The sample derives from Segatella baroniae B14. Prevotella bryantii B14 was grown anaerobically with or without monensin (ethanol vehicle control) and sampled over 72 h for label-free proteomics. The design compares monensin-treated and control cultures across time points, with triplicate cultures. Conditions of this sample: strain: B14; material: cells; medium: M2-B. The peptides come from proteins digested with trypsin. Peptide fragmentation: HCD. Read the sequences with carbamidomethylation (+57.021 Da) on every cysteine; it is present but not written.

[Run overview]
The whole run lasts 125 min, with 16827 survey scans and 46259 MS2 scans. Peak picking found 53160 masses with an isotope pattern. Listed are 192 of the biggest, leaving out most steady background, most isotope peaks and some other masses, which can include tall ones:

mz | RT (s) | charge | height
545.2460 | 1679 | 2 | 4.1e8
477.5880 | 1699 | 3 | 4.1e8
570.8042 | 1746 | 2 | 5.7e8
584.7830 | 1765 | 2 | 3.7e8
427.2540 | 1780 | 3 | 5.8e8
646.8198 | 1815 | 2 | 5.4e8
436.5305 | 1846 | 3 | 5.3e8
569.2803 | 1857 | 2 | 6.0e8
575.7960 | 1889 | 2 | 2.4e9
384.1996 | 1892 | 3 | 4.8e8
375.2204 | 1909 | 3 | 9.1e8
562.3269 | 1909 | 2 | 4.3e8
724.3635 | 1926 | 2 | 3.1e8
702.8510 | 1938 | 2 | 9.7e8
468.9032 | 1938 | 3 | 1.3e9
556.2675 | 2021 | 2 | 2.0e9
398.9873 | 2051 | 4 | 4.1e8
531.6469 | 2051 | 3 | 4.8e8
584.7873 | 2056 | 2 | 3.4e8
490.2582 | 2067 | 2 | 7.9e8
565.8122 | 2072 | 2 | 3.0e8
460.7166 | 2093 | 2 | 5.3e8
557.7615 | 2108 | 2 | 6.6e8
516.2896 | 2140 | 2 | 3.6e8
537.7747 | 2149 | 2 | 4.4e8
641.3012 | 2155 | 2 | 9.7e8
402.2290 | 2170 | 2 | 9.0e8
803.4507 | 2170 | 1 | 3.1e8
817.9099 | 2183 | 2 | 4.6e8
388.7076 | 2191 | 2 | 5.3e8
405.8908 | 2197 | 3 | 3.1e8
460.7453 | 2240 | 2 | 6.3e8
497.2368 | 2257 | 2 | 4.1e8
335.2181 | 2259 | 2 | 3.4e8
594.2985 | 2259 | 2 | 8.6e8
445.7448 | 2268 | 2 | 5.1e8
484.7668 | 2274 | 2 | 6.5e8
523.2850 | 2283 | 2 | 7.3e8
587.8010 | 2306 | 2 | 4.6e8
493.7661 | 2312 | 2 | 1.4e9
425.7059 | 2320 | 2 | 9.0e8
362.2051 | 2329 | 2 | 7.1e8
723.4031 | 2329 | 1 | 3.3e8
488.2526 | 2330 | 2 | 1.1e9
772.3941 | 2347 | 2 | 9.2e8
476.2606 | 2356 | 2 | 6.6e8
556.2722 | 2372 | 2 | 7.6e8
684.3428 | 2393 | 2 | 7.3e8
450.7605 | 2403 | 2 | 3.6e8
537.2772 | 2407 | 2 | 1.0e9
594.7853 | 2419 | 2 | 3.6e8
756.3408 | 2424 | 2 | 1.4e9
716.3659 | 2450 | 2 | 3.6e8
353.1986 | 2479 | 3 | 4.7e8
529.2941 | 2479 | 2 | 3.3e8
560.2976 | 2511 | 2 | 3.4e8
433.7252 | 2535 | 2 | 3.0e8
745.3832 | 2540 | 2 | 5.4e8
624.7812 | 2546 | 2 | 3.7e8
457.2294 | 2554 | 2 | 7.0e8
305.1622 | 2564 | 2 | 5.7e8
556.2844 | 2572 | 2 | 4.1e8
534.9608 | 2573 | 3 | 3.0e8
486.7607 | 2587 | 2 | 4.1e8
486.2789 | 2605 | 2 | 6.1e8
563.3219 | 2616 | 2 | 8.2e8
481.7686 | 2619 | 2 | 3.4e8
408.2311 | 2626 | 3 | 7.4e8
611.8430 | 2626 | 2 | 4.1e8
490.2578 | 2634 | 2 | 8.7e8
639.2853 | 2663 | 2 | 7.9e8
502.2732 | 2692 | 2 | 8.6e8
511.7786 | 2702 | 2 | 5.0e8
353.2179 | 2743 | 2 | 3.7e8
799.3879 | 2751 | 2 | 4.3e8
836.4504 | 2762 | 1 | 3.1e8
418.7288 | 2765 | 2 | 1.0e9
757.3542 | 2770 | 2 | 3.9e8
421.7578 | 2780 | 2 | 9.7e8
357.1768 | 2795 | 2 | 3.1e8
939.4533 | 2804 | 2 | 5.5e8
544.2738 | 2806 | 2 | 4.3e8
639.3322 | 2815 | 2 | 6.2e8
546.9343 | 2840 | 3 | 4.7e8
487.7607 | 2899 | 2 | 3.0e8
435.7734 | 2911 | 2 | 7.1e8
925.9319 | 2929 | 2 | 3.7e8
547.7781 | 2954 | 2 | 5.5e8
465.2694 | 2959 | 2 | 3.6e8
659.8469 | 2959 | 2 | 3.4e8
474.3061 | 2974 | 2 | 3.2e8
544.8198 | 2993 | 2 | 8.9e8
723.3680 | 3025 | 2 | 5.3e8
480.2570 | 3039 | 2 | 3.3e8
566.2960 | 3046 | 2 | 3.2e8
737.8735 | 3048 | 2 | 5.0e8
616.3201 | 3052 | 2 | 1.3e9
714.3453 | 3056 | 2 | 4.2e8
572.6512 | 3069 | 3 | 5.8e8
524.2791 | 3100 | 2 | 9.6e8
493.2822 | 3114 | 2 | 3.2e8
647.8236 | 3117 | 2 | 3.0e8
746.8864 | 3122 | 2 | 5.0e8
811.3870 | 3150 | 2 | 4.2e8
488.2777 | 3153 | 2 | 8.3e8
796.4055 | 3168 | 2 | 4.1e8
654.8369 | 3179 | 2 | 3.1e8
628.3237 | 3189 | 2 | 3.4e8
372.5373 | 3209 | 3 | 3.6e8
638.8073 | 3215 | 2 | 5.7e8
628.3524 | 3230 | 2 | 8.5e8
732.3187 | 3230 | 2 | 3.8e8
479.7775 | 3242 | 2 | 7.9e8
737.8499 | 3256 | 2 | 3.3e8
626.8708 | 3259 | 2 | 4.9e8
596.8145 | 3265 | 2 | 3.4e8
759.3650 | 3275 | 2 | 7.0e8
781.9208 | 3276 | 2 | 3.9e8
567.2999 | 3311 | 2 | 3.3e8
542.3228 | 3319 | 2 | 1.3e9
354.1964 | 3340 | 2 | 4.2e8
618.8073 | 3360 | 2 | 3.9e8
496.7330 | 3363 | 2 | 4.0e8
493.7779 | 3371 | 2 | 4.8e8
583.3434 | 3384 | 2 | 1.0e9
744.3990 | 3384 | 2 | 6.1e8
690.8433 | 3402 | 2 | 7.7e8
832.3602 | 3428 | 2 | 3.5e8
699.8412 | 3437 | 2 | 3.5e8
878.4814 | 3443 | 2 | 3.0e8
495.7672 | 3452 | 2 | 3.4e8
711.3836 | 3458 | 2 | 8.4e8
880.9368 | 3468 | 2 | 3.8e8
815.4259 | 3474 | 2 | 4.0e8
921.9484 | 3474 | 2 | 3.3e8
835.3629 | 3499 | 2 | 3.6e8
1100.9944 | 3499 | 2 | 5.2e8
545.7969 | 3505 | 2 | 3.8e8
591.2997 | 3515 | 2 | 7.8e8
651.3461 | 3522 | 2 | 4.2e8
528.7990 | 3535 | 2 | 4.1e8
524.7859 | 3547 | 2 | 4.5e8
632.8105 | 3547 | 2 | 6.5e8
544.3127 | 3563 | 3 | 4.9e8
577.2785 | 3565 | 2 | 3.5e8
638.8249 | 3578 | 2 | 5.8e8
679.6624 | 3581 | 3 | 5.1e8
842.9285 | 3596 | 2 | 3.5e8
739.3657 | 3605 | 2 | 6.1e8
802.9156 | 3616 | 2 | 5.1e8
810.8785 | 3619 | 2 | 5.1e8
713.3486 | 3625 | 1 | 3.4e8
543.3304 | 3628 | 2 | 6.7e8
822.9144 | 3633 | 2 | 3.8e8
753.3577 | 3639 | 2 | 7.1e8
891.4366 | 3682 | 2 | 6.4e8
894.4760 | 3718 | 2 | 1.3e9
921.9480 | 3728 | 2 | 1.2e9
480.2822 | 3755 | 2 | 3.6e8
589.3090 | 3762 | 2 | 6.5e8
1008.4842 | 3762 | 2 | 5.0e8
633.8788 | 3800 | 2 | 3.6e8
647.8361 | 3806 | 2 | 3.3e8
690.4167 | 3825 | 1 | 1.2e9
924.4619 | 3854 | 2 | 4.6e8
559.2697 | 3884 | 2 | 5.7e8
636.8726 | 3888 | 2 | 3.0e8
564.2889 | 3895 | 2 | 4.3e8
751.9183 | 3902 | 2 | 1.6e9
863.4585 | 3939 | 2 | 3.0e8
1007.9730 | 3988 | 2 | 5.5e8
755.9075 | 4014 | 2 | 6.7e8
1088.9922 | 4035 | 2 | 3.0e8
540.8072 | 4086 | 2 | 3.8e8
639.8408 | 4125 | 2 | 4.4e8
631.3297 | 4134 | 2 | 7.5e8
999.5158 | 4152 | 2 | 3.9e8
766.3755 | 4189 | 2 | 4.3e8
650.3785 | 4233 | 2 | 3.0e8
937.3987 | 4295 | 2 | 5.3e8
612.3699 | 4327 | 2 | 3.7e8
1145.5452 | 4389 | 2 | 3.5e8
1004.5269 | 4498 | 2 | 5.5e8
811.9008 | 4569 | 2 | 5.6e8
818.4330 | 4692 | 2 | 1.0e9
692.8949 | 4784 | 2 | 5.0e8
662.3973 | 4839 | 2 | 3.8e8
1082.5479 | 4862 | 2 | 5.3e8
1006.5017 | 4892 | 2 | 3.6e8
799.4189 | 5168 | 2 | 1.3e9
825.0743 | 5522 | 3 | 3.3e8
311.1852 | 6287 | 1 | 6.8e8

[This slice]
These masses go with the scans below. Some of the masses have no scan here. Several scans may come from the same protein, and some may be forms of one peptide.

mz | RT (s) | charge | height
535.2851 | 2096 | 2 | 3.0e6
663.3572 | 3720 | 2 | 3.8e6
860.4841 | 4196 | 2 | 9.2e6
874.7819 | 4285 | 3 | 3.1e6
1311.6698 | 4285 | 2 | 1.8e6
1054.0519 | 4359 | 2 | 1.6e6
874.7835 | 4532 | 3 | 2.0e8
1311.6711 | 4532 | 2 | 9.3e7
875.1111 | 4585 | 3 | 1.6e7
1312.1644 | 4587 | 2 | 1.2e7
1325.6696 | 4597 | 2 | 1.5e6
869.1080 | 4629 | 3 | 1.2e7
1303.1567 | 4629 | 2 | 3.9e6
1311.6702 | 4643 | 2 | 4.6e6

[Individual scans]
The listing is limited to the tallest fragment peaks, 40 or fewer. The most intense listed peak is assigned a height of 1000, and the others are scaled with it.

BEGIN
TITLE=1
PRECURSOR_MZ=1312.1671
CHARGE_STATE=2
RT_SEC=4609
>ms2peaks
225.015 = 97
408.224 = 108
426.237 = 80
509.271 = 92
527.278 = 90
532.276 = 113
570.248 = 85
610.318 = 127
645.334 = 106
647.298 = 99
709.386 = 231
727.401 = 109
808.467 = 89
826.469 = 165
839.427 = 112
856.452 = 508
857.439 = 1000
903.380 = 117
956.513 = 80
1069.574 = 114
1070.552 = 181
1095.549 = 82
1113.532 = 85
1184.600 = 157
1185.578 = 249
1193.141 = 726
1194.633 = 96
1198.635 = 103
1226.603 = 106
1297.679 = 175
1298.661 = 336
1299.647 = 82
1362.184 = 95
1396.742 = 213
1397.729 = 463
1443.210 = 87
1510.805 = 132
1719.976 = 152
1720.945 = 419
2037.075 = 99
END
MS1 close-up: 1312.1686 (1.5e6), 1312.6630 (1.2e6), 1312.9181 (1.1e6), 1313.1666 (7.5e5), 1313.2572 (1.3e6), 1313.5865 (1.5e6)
Labelled peaks: y5+ (532.276) | y6+ (647.298) | y8+ (857.439) | y9+ (956.513) | y10+ (1070.552) | y11+ (1185.578) | y12+ (1298.661) | y13+ (1397.729) | y14+ (1510.805) | y16+ (1720.945) | y19+ (2037.075) | b10+ (903.380) | b12+ (1113.532) | b13+ (1226.603) | y8-H2O+ (839.427) | b7-NH3+ (570.248)
Peptide call: GGSSLNASNDPLIVIDNVPIDNN[Deamidated]GVK (prob. 65%) or GGSSLNASNDPLIVIDNVPIDN[Deamidated]NGVK (prob. 15%) or other (prob. 20%)
Protein: Outer membrane protein (PBR_0332, D8DXY3, Segatella baroniae)

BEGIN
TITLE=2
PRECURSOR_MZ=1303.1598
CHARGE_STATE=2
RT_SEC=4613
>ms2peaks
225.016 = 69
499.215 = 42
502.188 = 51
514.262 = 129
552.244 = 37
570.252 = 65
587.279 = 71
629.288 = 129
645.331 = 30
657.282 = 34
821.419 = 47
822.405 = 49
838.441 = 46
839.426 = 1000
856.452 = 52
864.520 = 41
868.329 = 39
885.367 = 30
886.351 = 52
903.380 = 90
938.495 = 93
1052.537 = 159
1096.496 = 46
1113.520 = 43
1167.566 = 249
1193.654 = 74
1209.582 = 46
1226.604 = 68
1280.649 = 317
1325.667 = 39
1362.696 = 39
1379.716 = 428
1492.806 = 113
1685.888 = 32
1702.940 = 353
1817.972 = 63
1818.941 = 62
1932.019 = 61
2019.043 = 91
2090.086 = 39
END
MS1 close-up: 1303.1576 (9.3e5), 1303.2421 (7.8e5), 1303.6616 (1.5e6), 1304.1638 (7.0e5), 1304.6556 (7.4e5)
Labelled peaks: y5+ (514.262) | y6+ (629.288) | y8+ (839.426) | y9+ (938.495) | y10+ (1052.537) | y11+ (1167.566) | y12+ (1280.649) | y13+ (1379.716) | y14+ (1492.806) | y16+ (1702.940) | y17+ (1817.972) | y18+ (1932.019) | y19+ (2019.043) | y20+ (2090.086) | b7+ (587.279) | b10+ (903.380) | b12+ (1113.520) | b13+ (1226.604) | b14+ (1325.667) | y8-H2O+ (821.419) | y8-NH3+ (822.405) | y13-NH3+ (1362.696) | b6-NH3+ (499.215) | b7-NH3+ (570.252) | b8-NH3+ (657.282) | b10-H2O+ (885.367) | b10-NH3+ (886.351) | b12-NH3+ (1096.496) | b13-NH3+ (1209.582)
Peptide call: GGSSLNASNDPLIVIDNVPIDNN[Ammonia-loss]GVK (prob. 35%) or GGSSLNASNDPLIVIDNVPIDN[Ammonia-loss]NGVK (prob. 35%) or other (prob. 30%)
Protein: Outer membrane protein (PBR_0332, D8DXY3, Segatella baroniae), if the peptide is right

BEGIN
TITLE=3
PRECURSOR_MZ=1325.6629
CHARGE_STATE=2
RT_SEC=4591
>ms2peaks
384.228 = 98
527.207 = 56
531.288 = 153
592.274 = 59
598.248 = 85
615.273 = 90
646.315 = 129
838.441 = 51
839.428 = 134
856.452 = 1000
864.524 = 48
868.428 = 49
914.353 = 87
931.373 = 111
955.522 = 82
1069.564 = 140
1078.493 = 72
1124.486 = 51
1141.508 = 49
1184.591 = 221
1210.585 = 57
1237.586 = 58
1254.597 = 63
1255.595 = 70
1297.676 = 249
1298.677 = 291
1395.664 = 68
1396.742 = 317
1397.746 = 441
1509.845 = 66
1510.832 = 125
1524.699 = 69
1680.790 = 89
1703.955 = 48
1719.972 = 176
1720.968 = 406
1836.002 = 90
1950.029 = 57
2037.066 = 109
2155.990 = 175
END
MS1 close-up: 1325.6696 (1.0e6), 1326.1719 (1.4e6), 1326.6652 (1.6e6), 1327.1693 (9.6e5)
Labelled peaks: y5+ (531.288) | y6+ (646.315) | y8+ (856.452) | y9+ (955.522) | y10+ (1069.564) | y11+ (1184.591) | y12+ (1297.676) | y13+ (1396.742) | y16+ (1719.972) | b7+ (615.273) | b10+ (931.373) | b12+ (1141.508) | b13+ (1254.597) | y8-H2O+ (838.441) | y8-NH3+ (839.428) | b6-NH3+ (527.207) | b7-NH3+ (598.248) | b10-NH3+ (914.353) | b12-NH3+ (1124.486) | b13+ isotope (1255.595) | y12+ isotope (1298.677) | y13+ isotope (1397.746)
Peptide call: GGS[Formyl]SLNASNDPLIVIDNVPIDNNGVK (prob. 20%) or GGSS[Formyl]LNASNDPLIVIDNVPIDNNGVK (prob. 20%) or other (prob. 60%)
Protein: Outer membrane protein (PBR_0332, D8DXY3, Segatella baroniae), if the peptide is right

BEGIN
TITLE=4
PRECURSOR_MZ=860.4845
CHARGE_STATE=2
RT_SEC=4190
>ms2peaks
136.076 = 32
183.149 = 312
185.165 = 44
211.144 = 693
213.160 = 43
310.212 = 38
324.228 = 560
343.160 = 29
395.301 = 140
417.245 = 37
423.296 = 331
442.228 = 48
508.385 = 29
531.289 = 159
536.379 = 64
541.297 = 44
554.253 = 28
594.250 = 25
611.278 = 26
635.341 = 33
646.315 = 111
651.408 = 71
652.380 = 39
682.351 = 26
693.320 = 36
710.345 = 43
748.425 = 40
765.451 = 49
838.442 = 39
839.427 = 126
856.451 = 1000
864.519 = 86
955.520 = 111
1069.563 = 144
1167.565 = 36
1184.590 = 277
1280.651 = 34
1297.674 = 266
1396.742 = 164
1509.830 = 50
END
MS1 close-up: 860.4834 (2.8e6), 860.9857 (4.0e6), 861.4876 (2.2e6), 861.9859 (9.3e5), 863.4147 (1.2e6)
Labelled peaks: y4+ (417.245) | y5+ (531.289) | y6+ (646.315) | y8+ (856.451) | y9+ (955.520) | y10+ (1069.563) | y11+ (1184.590) | y12+ (1297.674) | y13+ (1396.742) | y14+ (1509.830) | b2+ (211.144) | b3+ (324.228) | b4+ (423.296) | b5+ (536.379) | b6+ (651.408) | b7+ (765.451) | b8+ (864.519) | y8-H2O+ (838.442) | y8-NH3+ (839.427) | y11-NH3+ (1167.565) | y12-NH3+ (1280.651) | b7-NH3+ (748.425) | a2+ (183.149) | a4+ (395.301) | a5+ (508.385) | internal IV-CO (185.165) | internal IV (213.160) | internal VPI (310.212) | internal IDN (343.160) | internal VIDN (442.228) | internal PIDNN (554.253) | internal PIDNNG (611.278)
Peptide call: PLIVIDNVPIDNNGVK (prob. 99%)
Protein: Outer membrane protein (PBR_0332, D8DXY3, Segatella baroniae)

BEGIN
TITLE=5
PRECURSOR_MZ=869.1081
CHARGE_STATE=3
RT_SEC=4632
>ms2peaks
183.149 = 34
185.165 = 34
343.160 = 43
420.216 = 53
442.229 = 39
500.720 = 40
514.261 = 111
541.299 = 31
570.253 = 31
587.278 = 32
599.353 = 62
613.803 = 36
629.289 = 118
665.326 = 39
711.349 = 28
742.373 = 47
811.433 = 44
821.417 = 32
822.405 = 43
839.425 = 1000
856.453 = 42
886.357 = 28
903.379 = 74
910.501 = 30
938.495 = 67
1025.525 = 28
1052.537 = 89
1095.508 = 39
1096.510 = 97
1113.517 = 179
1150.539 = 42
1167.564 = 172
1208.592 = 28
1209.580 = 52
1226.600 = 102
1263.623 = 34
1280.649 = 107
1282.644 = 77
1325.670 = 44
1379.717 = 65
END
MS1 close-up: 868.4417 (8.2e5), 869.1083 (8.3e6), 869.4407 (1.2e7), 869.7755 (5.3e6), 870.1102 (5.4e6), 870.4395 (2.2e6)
Labelled peaks: y5+ (514.261) | y6+ (629.289) | y7+ (742.373) | y8+ (839.425) | y8++ (420.216) | y9+ (938.495) | y10+ (1052.537) | y11+ (1167.564) | y12+ (1280.649) | y13+ (1379.717) | b7+ (587.278) | b10+ (903.379) | b12+ (1113.517) | b13+ (1226.600) | b14+ (1325.670) | y8-H2O+ (821.417) | y8-NH3+ (822.405) | y11-NH3+ (1150.539) | y12-NH3+ (1263.623) | b7-NH3+ (570.253) | b10-NH3+ (886.357) | b12-H2O+ (1095.508) | b13-H2O+ (1208.592) | b13-NH3+ (1209.580) | internal IDN (343.160) | internal VIDN (442.229)
Peptide call: GGSSLNASNDPLIVIDNVPIDNN[Ammonia-loss]GVK (prob. 20%) or GGSSLNASNDPLIVIDNVPIDN[Ammonia-loss]NGVK (prob. 20%) or other (prob. 60%)
Protein: Outer membrane protein (PBR_0332, D8DXY3, Segatella baroniae), if the peptide is right

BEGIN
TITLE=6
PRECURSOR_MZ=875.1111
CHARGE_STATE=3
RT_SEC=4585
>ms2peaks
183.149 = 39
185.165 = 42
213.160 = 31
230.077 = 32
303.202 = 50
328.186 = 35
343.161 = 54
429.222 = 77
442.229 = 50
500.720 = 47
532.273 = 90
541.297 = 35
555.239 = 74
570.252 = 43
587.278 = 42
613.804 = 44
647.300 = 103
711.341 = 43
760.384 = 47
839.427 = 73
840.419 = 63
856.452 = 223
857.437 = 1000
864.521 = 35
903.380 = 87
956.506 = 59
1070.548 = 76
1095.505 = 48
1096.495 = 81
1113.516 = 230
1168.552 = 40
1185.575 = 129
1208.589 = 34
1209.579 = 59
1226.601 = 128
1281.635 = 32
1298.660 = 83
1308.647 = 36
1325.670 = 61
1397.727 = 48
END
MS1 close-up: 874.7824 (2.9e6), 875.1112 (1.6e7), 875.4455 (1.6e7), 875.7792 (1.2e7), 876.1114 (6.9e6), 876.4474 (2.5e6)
Labelled peaks: y3+ (303.202) | y5+ (532.273) | y6+ (647.300) | y7+ (760.384) | y8+ (857.437) | y8++ (429.222) | y9+ (956.506) | y10+ (1070.548) | y11+ (1185.575) | y12+ (1298.660) | y13+ (1397.727) | b7+ (587.278) | b10+ (903.380) | b12+ (1113.516) | b13+ (1226.601) | b14+ (1325.670) | y8-H2O+ (839.427) | y11-NH3+ (1168.552) | y12-NH3+ (1281.635) | b7-NH3+ (570.252) | b12-H2O+ (1095.505) | b12-NH3+ (1096.495) | b13-H2O+ (1208.589) | b13-NH3+ (1209.579) | b14-NH3+ (1308.647) | internal IV-CO (185.165) | internal IV (213.160) | internal ND (230.077) | internal VID (328.186) | internal IDN (343.161) | internal VIDN (442.229) | internal PIDNN[Deamidated] (555.239)
Peptide call: GGSSLNASNDPLIVIDNVPIDNN[Deamidated]GVK (prob. 85%) or GGSSLNASNDPLIVIDNVPIDN[Deamidated]NGVK (prob. 10%)
Protein: Outer membrane protein (PBR_0332, D8DXY3, Segatella baroniae)

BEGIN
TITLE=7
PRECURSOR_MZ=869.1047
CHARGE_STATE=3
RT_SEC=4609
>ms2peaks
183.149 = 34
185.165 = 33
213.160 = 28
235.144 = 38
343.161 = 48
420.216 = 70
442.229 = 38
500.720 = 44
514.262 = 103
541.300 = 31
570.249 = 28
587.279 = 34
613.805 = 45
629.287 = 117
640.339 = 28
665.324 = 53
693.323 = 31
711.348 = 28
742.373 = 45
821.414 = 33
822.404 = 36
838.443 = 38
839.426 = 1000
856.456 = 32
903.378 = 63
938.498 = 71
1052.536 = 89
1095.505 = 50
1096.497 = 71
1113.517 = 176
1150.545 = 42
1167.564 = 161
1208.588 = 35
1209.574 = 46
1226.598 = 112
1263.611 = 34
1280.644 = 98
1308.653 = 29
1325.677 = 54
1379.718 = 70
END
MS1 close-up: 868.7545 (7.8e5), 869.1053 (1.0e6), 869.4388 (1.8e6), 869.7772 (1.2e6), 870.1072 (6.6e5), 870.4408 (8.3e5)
Labelled peaks: y5+ (514.262) | y6+ (629.287) | y7+ (742.373) | y8+ (839.426) | y8++ (420.216) | y9+ (938.498) | y10+ (1052.536) | y11+ (1167.564) | y12+ (1280.644) | y13+ (1379.718) | b7+ (587.279) | b10+ (903.378) | b12+ (1113.517) | b13+ (1226.598) | b14+ (1325.677) | y8-H2O+ (821.414) | y8-NH3+ (822.404) | y11-NH3+ (1150.545) | y12-NH3+ (1263.611) | b7-NH3+ (570.249) | b12-H2O+ (1095.505) | b12-NH3+ (1096.497) | b13-H2O+ (1208.588) | b13-NH3+ (1209.574) | b14-NH3+ (1308.653) | internal IV-CO (185.165) | internal IV (213.160) | internal IDN (343.161) | internal VIDN (442.229)
Peptide call: GGSSLNASNDPLIVIDNVPIDNN[Ammonia-loss]GVK (prob. 20%) or GGSSLNASNDPLIVIDNVPIDN[Ammonia-loss]NGVK (prob. 20%) or other (prob. 60%)
Protein: Outer membrane protein (PBR_0332, D8DXY3, Segatella baroniae), if the peptide is right

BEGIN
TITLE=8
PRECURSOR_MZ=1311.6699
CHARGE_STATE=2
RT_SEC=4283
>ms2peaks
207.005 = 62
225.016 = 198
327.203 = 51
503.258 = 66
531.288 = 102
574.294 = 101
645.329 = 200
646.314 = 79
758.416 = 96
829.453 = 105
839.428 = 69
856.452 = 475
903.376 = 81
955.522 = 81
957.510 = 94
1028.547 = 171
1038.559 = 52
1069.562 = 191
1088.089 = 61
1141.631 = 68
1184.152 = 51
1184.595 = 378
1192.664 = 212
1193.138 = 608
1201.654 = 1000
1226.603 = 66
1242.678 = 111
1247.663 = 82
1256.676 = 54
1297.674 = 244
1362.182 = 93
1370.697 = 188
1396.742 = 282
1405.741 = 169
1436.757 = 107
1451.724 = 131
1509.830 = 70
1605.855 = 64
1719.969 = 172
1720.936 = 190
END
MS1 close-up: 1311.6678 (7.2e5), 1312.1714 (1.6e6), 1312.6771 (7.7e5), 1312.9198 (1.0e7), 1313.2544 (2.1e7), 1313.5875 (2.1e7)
Relative to scan 6, the neutral mass is about 0.99 Da lighter. The peaks in common include scan 6's b10+ and b13+. Shifted by that mass: that scan's y5+ to 531.288, y6+ to 646.314, y8+ to 856.452, y9+ to 955.522, y10+ to 1069.562.
Labelled peaks: y5+ (531.288) | y6+ (646.314) | y8+ (856.452) | y9+ (955.522) | y10+ (1069.562) | y11+ (1184.595) | y12+ (1297.674) | y13+ (1396.742) | y14+ (1509.830) | y16+ (1719.969) | b10+ (903.376) | b13+ (1226.603) | y8-NH3+ (839.428)
Peptide call: GGSSLNASNDPLIVIDNVPIDNNGVK (prob. 90%)
Protein: Outer membrane protein (PBR_0332, D8DXY3, Segatella baroniae)

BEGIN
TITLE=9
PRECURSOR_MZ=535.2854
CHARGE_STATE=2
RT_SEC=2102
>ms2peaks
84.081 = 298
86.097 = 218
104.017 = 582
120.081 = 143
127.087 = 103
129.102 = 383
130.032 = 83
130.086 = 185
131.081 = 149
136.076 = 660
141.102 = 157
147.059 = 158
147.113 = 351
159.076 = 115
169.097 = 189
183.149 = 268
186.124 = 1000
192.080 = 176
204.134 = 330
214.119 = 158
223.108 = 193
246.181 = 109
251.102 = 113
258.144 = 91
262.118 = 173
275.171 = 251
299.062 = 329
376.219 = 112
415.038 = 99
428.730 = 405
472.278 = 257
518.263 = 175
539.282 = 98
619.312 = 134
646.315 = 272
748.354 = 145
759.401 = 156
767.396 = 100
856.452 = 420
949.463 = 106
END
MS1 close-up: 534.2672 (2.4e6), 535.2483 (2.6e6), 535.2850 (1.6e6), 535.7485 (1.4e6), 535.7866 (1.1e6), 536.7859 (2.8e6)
Compared with scan 4, the neutral mass is about 650.40 Da lighter. The peaks in common include scan 4's y6+ and y8+. Moved by the same mass: scan 4's b8+ to 214.119 (b2+ here).
Labelled peaks: y1+ (147.113) | y2+ (246.181) | y6+ (646.315) | y7+ (759.401) | y8+ (856.452) | y8++ (428.730) | b2+ (214.119) | b5+ (539.282) | y1-H2O+ (129.102) | y1-NH3+ (130.086) | a2+ (186.124) | imm. K-NH3 (84.081) | imm. L/I (86.097)
Peptide call: NVPIDNNGVK (prob. 99%)
Protein: Outer membrane protein (PBR_0332, D8DXY3, Segatella baroniae)

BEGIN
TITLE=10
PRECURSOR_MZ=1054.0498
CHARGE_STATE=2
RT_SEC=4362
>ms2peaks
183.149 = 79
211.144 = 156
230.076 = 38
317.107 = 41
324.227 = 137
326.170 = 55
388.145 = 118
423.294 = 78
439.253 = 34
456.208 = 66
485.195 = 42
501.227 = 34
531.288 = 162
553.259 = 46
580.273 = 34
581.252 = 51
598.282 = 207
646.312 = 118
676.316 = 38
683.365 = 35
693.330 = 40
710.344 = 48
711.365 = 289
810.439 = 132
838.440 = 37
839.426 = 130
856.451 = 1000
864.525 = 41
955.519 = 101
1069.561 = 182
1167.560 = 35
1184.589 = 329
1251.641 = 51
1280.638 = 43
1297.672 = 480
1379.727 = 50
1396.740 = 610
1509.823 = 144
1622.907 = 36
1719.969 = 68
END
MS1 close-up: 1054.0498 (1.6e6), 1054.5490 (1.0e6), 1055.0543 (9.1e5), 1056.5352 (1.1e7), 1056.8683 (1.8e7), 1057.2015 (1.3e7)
Relative to scan 4, the neutral mass is about 387.13 Da heavier. Shared peaks include scan 4's y6+, y8+, y9+, y10+, y11+, y12+, y13+ and y14+. Moved by the same mass: scan 4's b2+ to 598.282 (b6+ here), b3+ to 711.365 (b7+ here), b4+ to 810.439 (b8+ here).
Labelled peaks: y5+ (531.288) | y6+ (646.312) | y8+ (856.451) | y9+ (955.519) | y10+ (1069.561) | y11+ (1184.589) | y12+ (1297.672) | y13+ (1396.740) | y14+ (1509.823) | y15+ (1622.907) | y16+ (1719.969) | b4+ (388.145) | b5+ (485.195) | b6+ (598.282) | b7+ (711.365) | b8+ (810.439) | y8-H2O+ (838.440) | y8-NH3+ (839.426) | y11-NH3+ (1167.560) | y12-NH3+ (1280.638) | b6-H2O+ (580.273) | b6-NH3+ (581.252) | internal PL-CO (183.149) | internal PL (211.144) | internal ND (230.076) | internal SND (317.107) | internal PLI (324.227) | internal DPL (326.170) | internal PLIV (423.294) | internal DPLI (439.253)
Peptide call: ASNDPLIVIDNVPIDNNGVK (prob. 99%)
Protein: Outer membrane protein (PBR_0332, D8DXY3, Segatella baroniae)

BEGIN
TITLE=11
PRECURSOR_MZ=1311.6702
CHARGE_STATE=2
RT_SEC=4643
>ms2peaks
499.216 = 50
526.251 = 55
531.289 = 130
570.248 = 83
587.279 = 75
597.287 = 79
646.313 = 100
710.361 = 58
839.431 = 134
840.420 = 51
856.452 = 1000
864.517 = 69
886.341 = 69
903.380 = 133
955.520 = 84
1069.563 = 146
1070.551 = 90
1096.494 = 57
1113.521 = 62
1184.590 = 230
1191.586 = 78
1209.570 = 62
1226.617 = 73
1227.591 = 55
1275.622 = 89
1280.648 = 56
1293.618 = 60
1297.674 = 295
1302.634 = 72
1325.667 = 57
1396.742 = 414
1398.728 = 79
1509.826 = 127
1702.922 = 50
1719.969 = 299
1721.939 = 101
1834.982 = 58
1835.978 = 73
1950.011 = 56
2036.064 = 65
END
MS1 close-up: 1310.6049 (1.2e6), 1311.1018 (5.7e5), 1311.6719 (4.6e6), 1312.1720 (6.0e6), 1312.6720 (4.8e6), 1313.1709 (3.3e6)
Same precursor as scan 8, but 6 min later. Shared peaks include scan 8's y8+, y9+, y10+, y11+, y12+, y13+, y14+ and y16+.
Labelled peaks: y5+ (531.289) | y6+ (646.313) | y8+ (856.452) | y9+ (955.520) | y10+ (1069.563) | y11+ (1184.590) | y12+ (1297.674) | y13+ (1396.742) | y14+ (1509.826) | y16+ (1719.969) | y17+ (1834.982) | y19+ (2036.064) | b7+ (587.279) | b10+ (903.380) | b12+ (1113.521) | b14+ (1325.667) | y8-NH3+ (839.431) | y12-NH3+ (1280.648) | y16-NH3+ (1702.922) | b6-NH3+ (499.216) | b7-NH3+ (570.248) | b12-NH3+ (1096.494) | b13-NH3+ (1209.570) | y17+ isotope (1835.978)
Peptide call: GGSSLNASNDPLIVIDNVPIDNNGVK (prob. 90%)
Protein: Outer membrane protein (PBR_0332, D8DXY3, Segatella baroniae)

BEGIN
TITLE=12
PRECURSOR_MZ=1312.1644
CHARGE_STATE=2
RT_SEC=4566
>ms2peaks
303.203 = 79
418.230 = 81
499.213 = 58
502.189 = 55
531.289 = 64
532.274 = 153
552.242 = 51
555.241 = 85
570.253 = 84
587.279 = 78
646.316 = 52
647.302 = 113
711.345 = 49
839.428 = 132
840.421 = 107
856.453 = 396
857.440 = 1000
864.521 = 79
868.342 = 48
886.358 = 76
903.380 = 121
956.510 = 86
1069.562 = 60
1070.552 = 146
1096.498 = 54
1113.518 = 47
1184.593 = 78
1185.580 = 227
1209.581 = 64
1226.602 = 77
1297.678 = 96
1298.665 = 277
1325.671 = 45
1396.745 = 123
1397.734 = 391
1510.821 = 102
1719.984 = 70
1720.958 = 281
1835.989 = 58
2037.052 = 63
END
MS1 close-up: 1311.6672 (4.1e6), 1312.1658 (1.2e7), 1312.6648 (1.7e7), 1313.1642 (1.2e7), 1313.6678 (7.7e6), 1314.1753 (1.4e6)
Same neutral mass as scan 6, at another charge and at about the same time. Recurring here: scan 6's y5+, y6+, y8+, y9+, y10+, y11+, y12+ and y13+.
Labelled peaks: y3+ (303.203) | y4+ (418.230) | y5+ (532.274) | y6+ (647.302) | y8+ (857.440) | y9+ (956.510) | y10+ (1070.552) | y11+ (1185.580) | y12+ (1298.665) | y13+ (1397.734) | y14+ (1510.821) | y16+ (1720.958) | y17+ (1835.989) | y19+ (2037.052) | b7+ (587.279) | b10+ (903.380) | b12+ (1113.518) | b13+ (1226.602) | b14+ (1325.671) | y8-H2O+ (839.428) | y8-NH3+ (840.421) | b6-NH3+ (499.213) | b7-NH3+ (570.253) | b10-NH3+ (886.358) | b12-NH3+ (1096.498) | b13-NH3+ (1209.581) | a14+ (1297.678) | internal PIDNN[Deamidated] (555.241)
Peptide call: GGSSLNASNDPLIVIDNVPIDNN[Deamidated]GVK (prob. 98%)
Protein: Outer membrane protein (PBR_0332, D8DXY3, Segatella baroniae)

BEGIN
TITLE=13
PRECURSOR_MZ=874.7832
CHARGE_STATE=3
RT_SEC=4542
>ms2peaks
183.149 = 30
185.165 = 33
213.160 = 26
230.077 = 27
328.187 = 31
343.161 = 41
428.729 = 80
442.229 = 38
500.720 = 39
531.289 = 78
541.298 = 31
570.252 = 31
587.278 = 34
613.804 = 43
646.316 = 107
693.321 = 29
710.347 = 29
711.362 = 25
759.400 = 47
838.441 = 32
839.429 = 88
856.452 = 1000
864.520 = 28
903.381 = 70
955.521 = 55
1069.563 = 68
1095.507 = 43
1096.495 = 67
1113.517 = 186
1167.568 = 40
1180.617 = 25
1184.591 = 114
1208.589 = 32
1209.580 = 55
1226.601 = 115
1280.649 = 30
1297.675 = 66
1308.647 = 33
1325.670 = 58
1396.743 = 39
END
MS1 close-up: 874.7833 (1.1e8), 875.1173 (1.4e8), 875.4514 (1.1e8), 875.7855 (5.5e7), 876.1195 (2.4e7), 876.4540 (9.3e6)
Same neutral mass as scan 11, in a different charge state, but 2 min earlier. Shared peaks include that scan's y5+, y6+, y8+, y9+, y10+, y11+, y12+ and y13+.
Labelled peaks: y5+ (531.289) | y6+ (646.316) | y7+ (759.400) | y8+ (856.452) | y8++ (428.729) | y9+ (955.521) | y10+ (1069.563) | y11+ (1184.591) | y12+ (1297.675) | y13+ (1396.743) | b7+ (587.278) | b10+ (903.381) | b12+ (1113.517) | b13+ (1226.601) | b14+ (1325.670) | y8-H2O+ (838.441) | y8-NH3+ (839.429) | y11-NH3+ (1167.568) | y12-NH3+ (1280.649) | b7-NH3+ (570.252) | b12-H2O+ (1095.507) | b12-NH3+ (1096.495) | b13-H2O+ (1208.589) | b13-NH3+ (1209.580) | b14-NH3+ (1308.647) | internal IV-CO (185.165) | internal IV (213.160) | internal ND (230.077) | internal VID (328.187) | internal IDN (343.161) | internal VIDN (442.229)
Peptide call: GGSSLNASNDPLIVIDNVPIDNNGVK (prob. 90%)
Protein: Outer membrane protein (PBR_0332, D8DXY3, Segatella baroniae)

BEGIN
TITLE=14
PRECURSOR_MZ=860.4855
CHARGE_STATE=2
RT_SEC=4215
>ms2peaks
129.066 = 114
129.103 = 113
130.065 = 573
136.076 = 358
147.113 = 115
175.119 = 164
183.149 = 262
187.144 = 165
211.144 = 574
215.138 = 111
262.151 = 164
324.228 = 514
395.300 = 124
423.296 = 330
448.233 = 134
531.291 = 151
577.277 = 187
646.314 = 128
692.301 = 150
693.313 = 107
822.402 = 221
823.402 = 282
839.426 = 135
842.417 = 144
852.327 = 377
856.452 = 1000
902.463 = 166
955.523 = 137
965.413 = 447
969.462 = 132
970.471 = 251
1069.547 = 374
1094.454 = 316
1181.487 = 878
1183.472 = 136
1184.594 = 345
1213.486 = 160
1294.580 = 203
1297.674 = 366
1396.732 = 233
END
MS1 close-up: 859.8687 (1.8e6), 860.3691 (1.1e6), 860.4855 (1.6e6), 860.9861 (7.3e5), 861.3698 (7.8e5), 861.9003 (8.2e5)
The same precursor as scan 4 and at about the same time. Recurring here: scan 4's b4+, y5+, y6+, y8+, y9+, y11+, y12+ and y13+.
Labelled peaks: y1+ (147.113) | y5+ (531.291) | y6+ (646.314) | y8+ (856.452) | y9+ (955.523) | y11+ (1184.594) | y12+ (1297.674) | y13+ (1396.732) | b2+ (211.144) | b3+ (324.228) | b4+ (423.296) | y1-H2O+ (129.103) | y8-NH3+ (839.426) | a2+ (183.149) | a4+ (395.300)
Peptide call: PLIVIDNVPIDNNGVK (prob. 99%)
Protein: Outer membrane protein (PBR_0332, D8DXY3, Segatella baroniae)

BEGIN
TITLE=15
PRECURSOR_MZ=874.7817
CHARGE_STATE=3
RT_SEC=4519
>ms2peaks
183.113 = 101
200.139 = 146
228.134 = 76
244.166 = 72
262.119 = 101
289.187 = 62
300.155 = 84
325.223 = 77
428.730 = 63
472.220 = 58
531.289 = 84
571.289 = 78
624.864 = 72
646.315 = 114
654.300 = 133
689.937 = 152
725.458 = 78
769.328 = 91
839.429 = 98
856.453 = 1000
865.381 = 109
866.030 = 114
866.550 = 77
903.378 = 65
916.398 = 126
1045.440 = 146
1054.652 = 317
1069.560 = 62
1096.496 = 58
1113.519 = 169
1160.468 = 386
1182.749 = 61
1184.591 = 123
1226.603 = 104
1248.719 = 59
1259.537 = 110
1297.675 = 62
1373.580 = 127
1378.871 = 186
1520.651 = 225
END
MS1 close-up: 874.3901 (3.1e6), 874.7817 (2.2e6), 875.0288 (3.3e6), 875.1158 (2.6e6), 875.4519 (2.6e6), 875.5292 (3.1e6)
The same neutral mass as scan 8, in a different charge state, but 4 min later. Recurring here: scan 8's b10+, b13+, y5+, y6+, y8+, y10+, y11+ and y12+.
Labelled peaks: y5+ (531.289) | y6+ (646.315) | y8+ (856.453) | y8++ (428.730) | y10+ (1069.560) | y11+ (1184.591) | y12+ (1297.675) | b10+ (903.378) | b12+ (1113.519) | b13+ (1226.603) | y8-NH3+ (839.429) | b12-NH3+ (1096.496)
Peptide call: GGSSLNASNDPLIVIDNVPIDNNGVK (prob. 90%)
Protein: Outer membrane protein (PBR_0332, D8DXY3, Segatella baroniae)
Likely co-fragmented peptide: QVFNVDEFDMNSFR/2 at m/z 874.39, with b2+ (228.134) | y5+ (654.300) | y6+ (769.328) | y7+ (916.398) | y8+ (1045.440) | y9+ (1160.468) | y10+ (1259.537) | y11+ (1373.580) | y12+ (1520.651)

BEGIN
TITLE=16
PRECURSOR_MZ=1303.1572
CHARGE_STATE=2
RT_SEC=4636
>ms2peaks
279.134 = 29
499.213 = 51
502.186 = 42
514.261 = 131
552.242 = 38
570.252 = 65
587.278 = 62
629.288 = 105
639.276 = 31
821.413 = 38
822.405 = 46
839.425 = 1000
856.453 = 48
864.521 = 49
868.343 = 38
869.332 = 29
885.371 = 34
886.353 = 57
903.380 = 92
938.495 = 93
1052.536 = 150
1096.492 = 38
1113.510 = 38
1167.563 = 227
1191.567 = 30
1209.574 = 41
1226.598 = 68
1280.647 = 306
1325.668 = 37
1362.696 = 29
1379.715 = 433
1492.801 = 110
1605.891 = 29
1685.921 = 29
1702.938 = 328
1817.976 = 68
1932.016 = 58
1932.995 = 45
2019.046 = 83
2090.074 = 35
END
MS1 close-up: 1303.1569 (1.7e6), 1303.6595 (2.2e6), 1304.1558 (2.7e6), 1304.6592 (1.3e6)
Labelled peaks: y5+ (514.261) | y6+ (629.288) | y8+ (839.425) | y9+ (938.495) | y10+ (1052.536) | y11+ (1167.563) | y12+ (1280.647) | y13+ (1379.715) | y14+ (1492.801) | y15+ (1605.891) | y16+ (1702.938) | y17+ (1817.976) | y18+ (1932.016) | y19+ (2019.046) | y20+ (2090.074) | b7+ (587.278) | b10+ (903.380) | b12+ (1113.510) | b13+ (1226.598) | b14+ (1325.668) | y8-H2O+ (821.413) | y8-NH3+ (822.405) | y13-NH3+ (1362.696) | y16-NH3+ (1685.921) | b6-NH3+ (499.213) | b7-NH3+ (570.252) | b10-H2O+ (885.371) | b10-NH3+ (886.353) | b12-NH3+ (1096.492) | b13-NH3+ (1209.574)
Peptide call: GGSSLNASNDPLIVIDNVPIDNN[Ammonia-loss]GVK (prob. 35%) or GGSSLNASNDPLIVIDNVPIDN[Ammonia-loss]NGVK (prob. 35%) or other (prob. 30%)
Protein: Outer membrane protein (PBR_0332, D8DXY3, Segatella baroniae), if the peptide is right

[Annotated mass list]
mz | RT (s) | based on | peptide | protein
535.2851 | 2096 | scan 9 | NVPIDNNGVK | Outer membrane protein (D8DXY3)
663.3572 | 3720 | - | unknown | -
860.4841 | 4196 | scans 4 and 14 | PLIVIDNVPIDNNGVK | Outer membrane protein (D8DXY3)
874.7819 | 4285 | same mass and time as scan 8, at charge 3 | GGSSLNASNDPLIVIDNVPIDNNGVK | Outer membrane protein (D8DXY3)
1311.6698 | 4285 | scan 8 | GGSSLNASNDPLIVIDNVPIDNNGVK | Outer membrane protein (D8DXY3)
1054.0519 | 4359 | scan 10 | ASNDPLIVIDNVPIDNNGVK | Outer membrane protein (D8DXY3)
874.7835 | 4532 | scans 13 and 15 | GGSSLNASNDPLIVIDNVPIDNNGVK | Outer membrane protein (D8DXY3)
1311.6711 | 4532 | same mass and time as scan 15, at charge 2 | GGSSLNASNDPLIVIDNVPIDNNGVK | Outer membrane protein (D8DXY3)
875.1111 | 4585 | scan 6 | GGSSLNASNDPLIVIDNVPIDNN[Deamidated]GVK (site uncertain) | Outer membrane protein (D8DXY3)
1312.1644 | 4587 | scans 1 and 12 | GGSSLNASNDPLIVIDNVPIDNN[Deamidated]GVK | Outer membrane protein (D8DXY3)
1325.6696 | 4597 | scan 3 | GGS[Formyl]SLNASNDPLIVIDNVPIDNNGVK (only a guess) | Outer membrane protein (D8DXY3), if the peptide is right
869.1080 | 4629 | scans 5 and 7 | GGSSLNASNDPLIVIDNVPIDNN[Ammonia-loss]GVK (only a guess) | Outer membrane protein (D8DXY3), if the peptide is right
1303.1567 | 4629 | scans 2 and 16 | GGSSLNASNDPLIVIDNVPIDNN[Ammonia-loss]GVK (only a guess) | Outer membrane protein (D8DXY3), if the peptide is right
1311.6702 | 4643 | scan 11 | GGSSLNASNDPLIVIDNVPIDNNGVK | Outer membrane protein (D8DXY3)

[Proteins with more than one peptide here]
- Scans 1, 4, 6, 8, 9, 10, 11, 12, 13, 14 and 15: 4 peptides of Outer membrane protein (PBR_0332, D8DXY3, Segatella baroniae). These scans cover residues 170-195 of its 1030 residues. Scans 2, 3, 5, 7 and 16 may belong here too.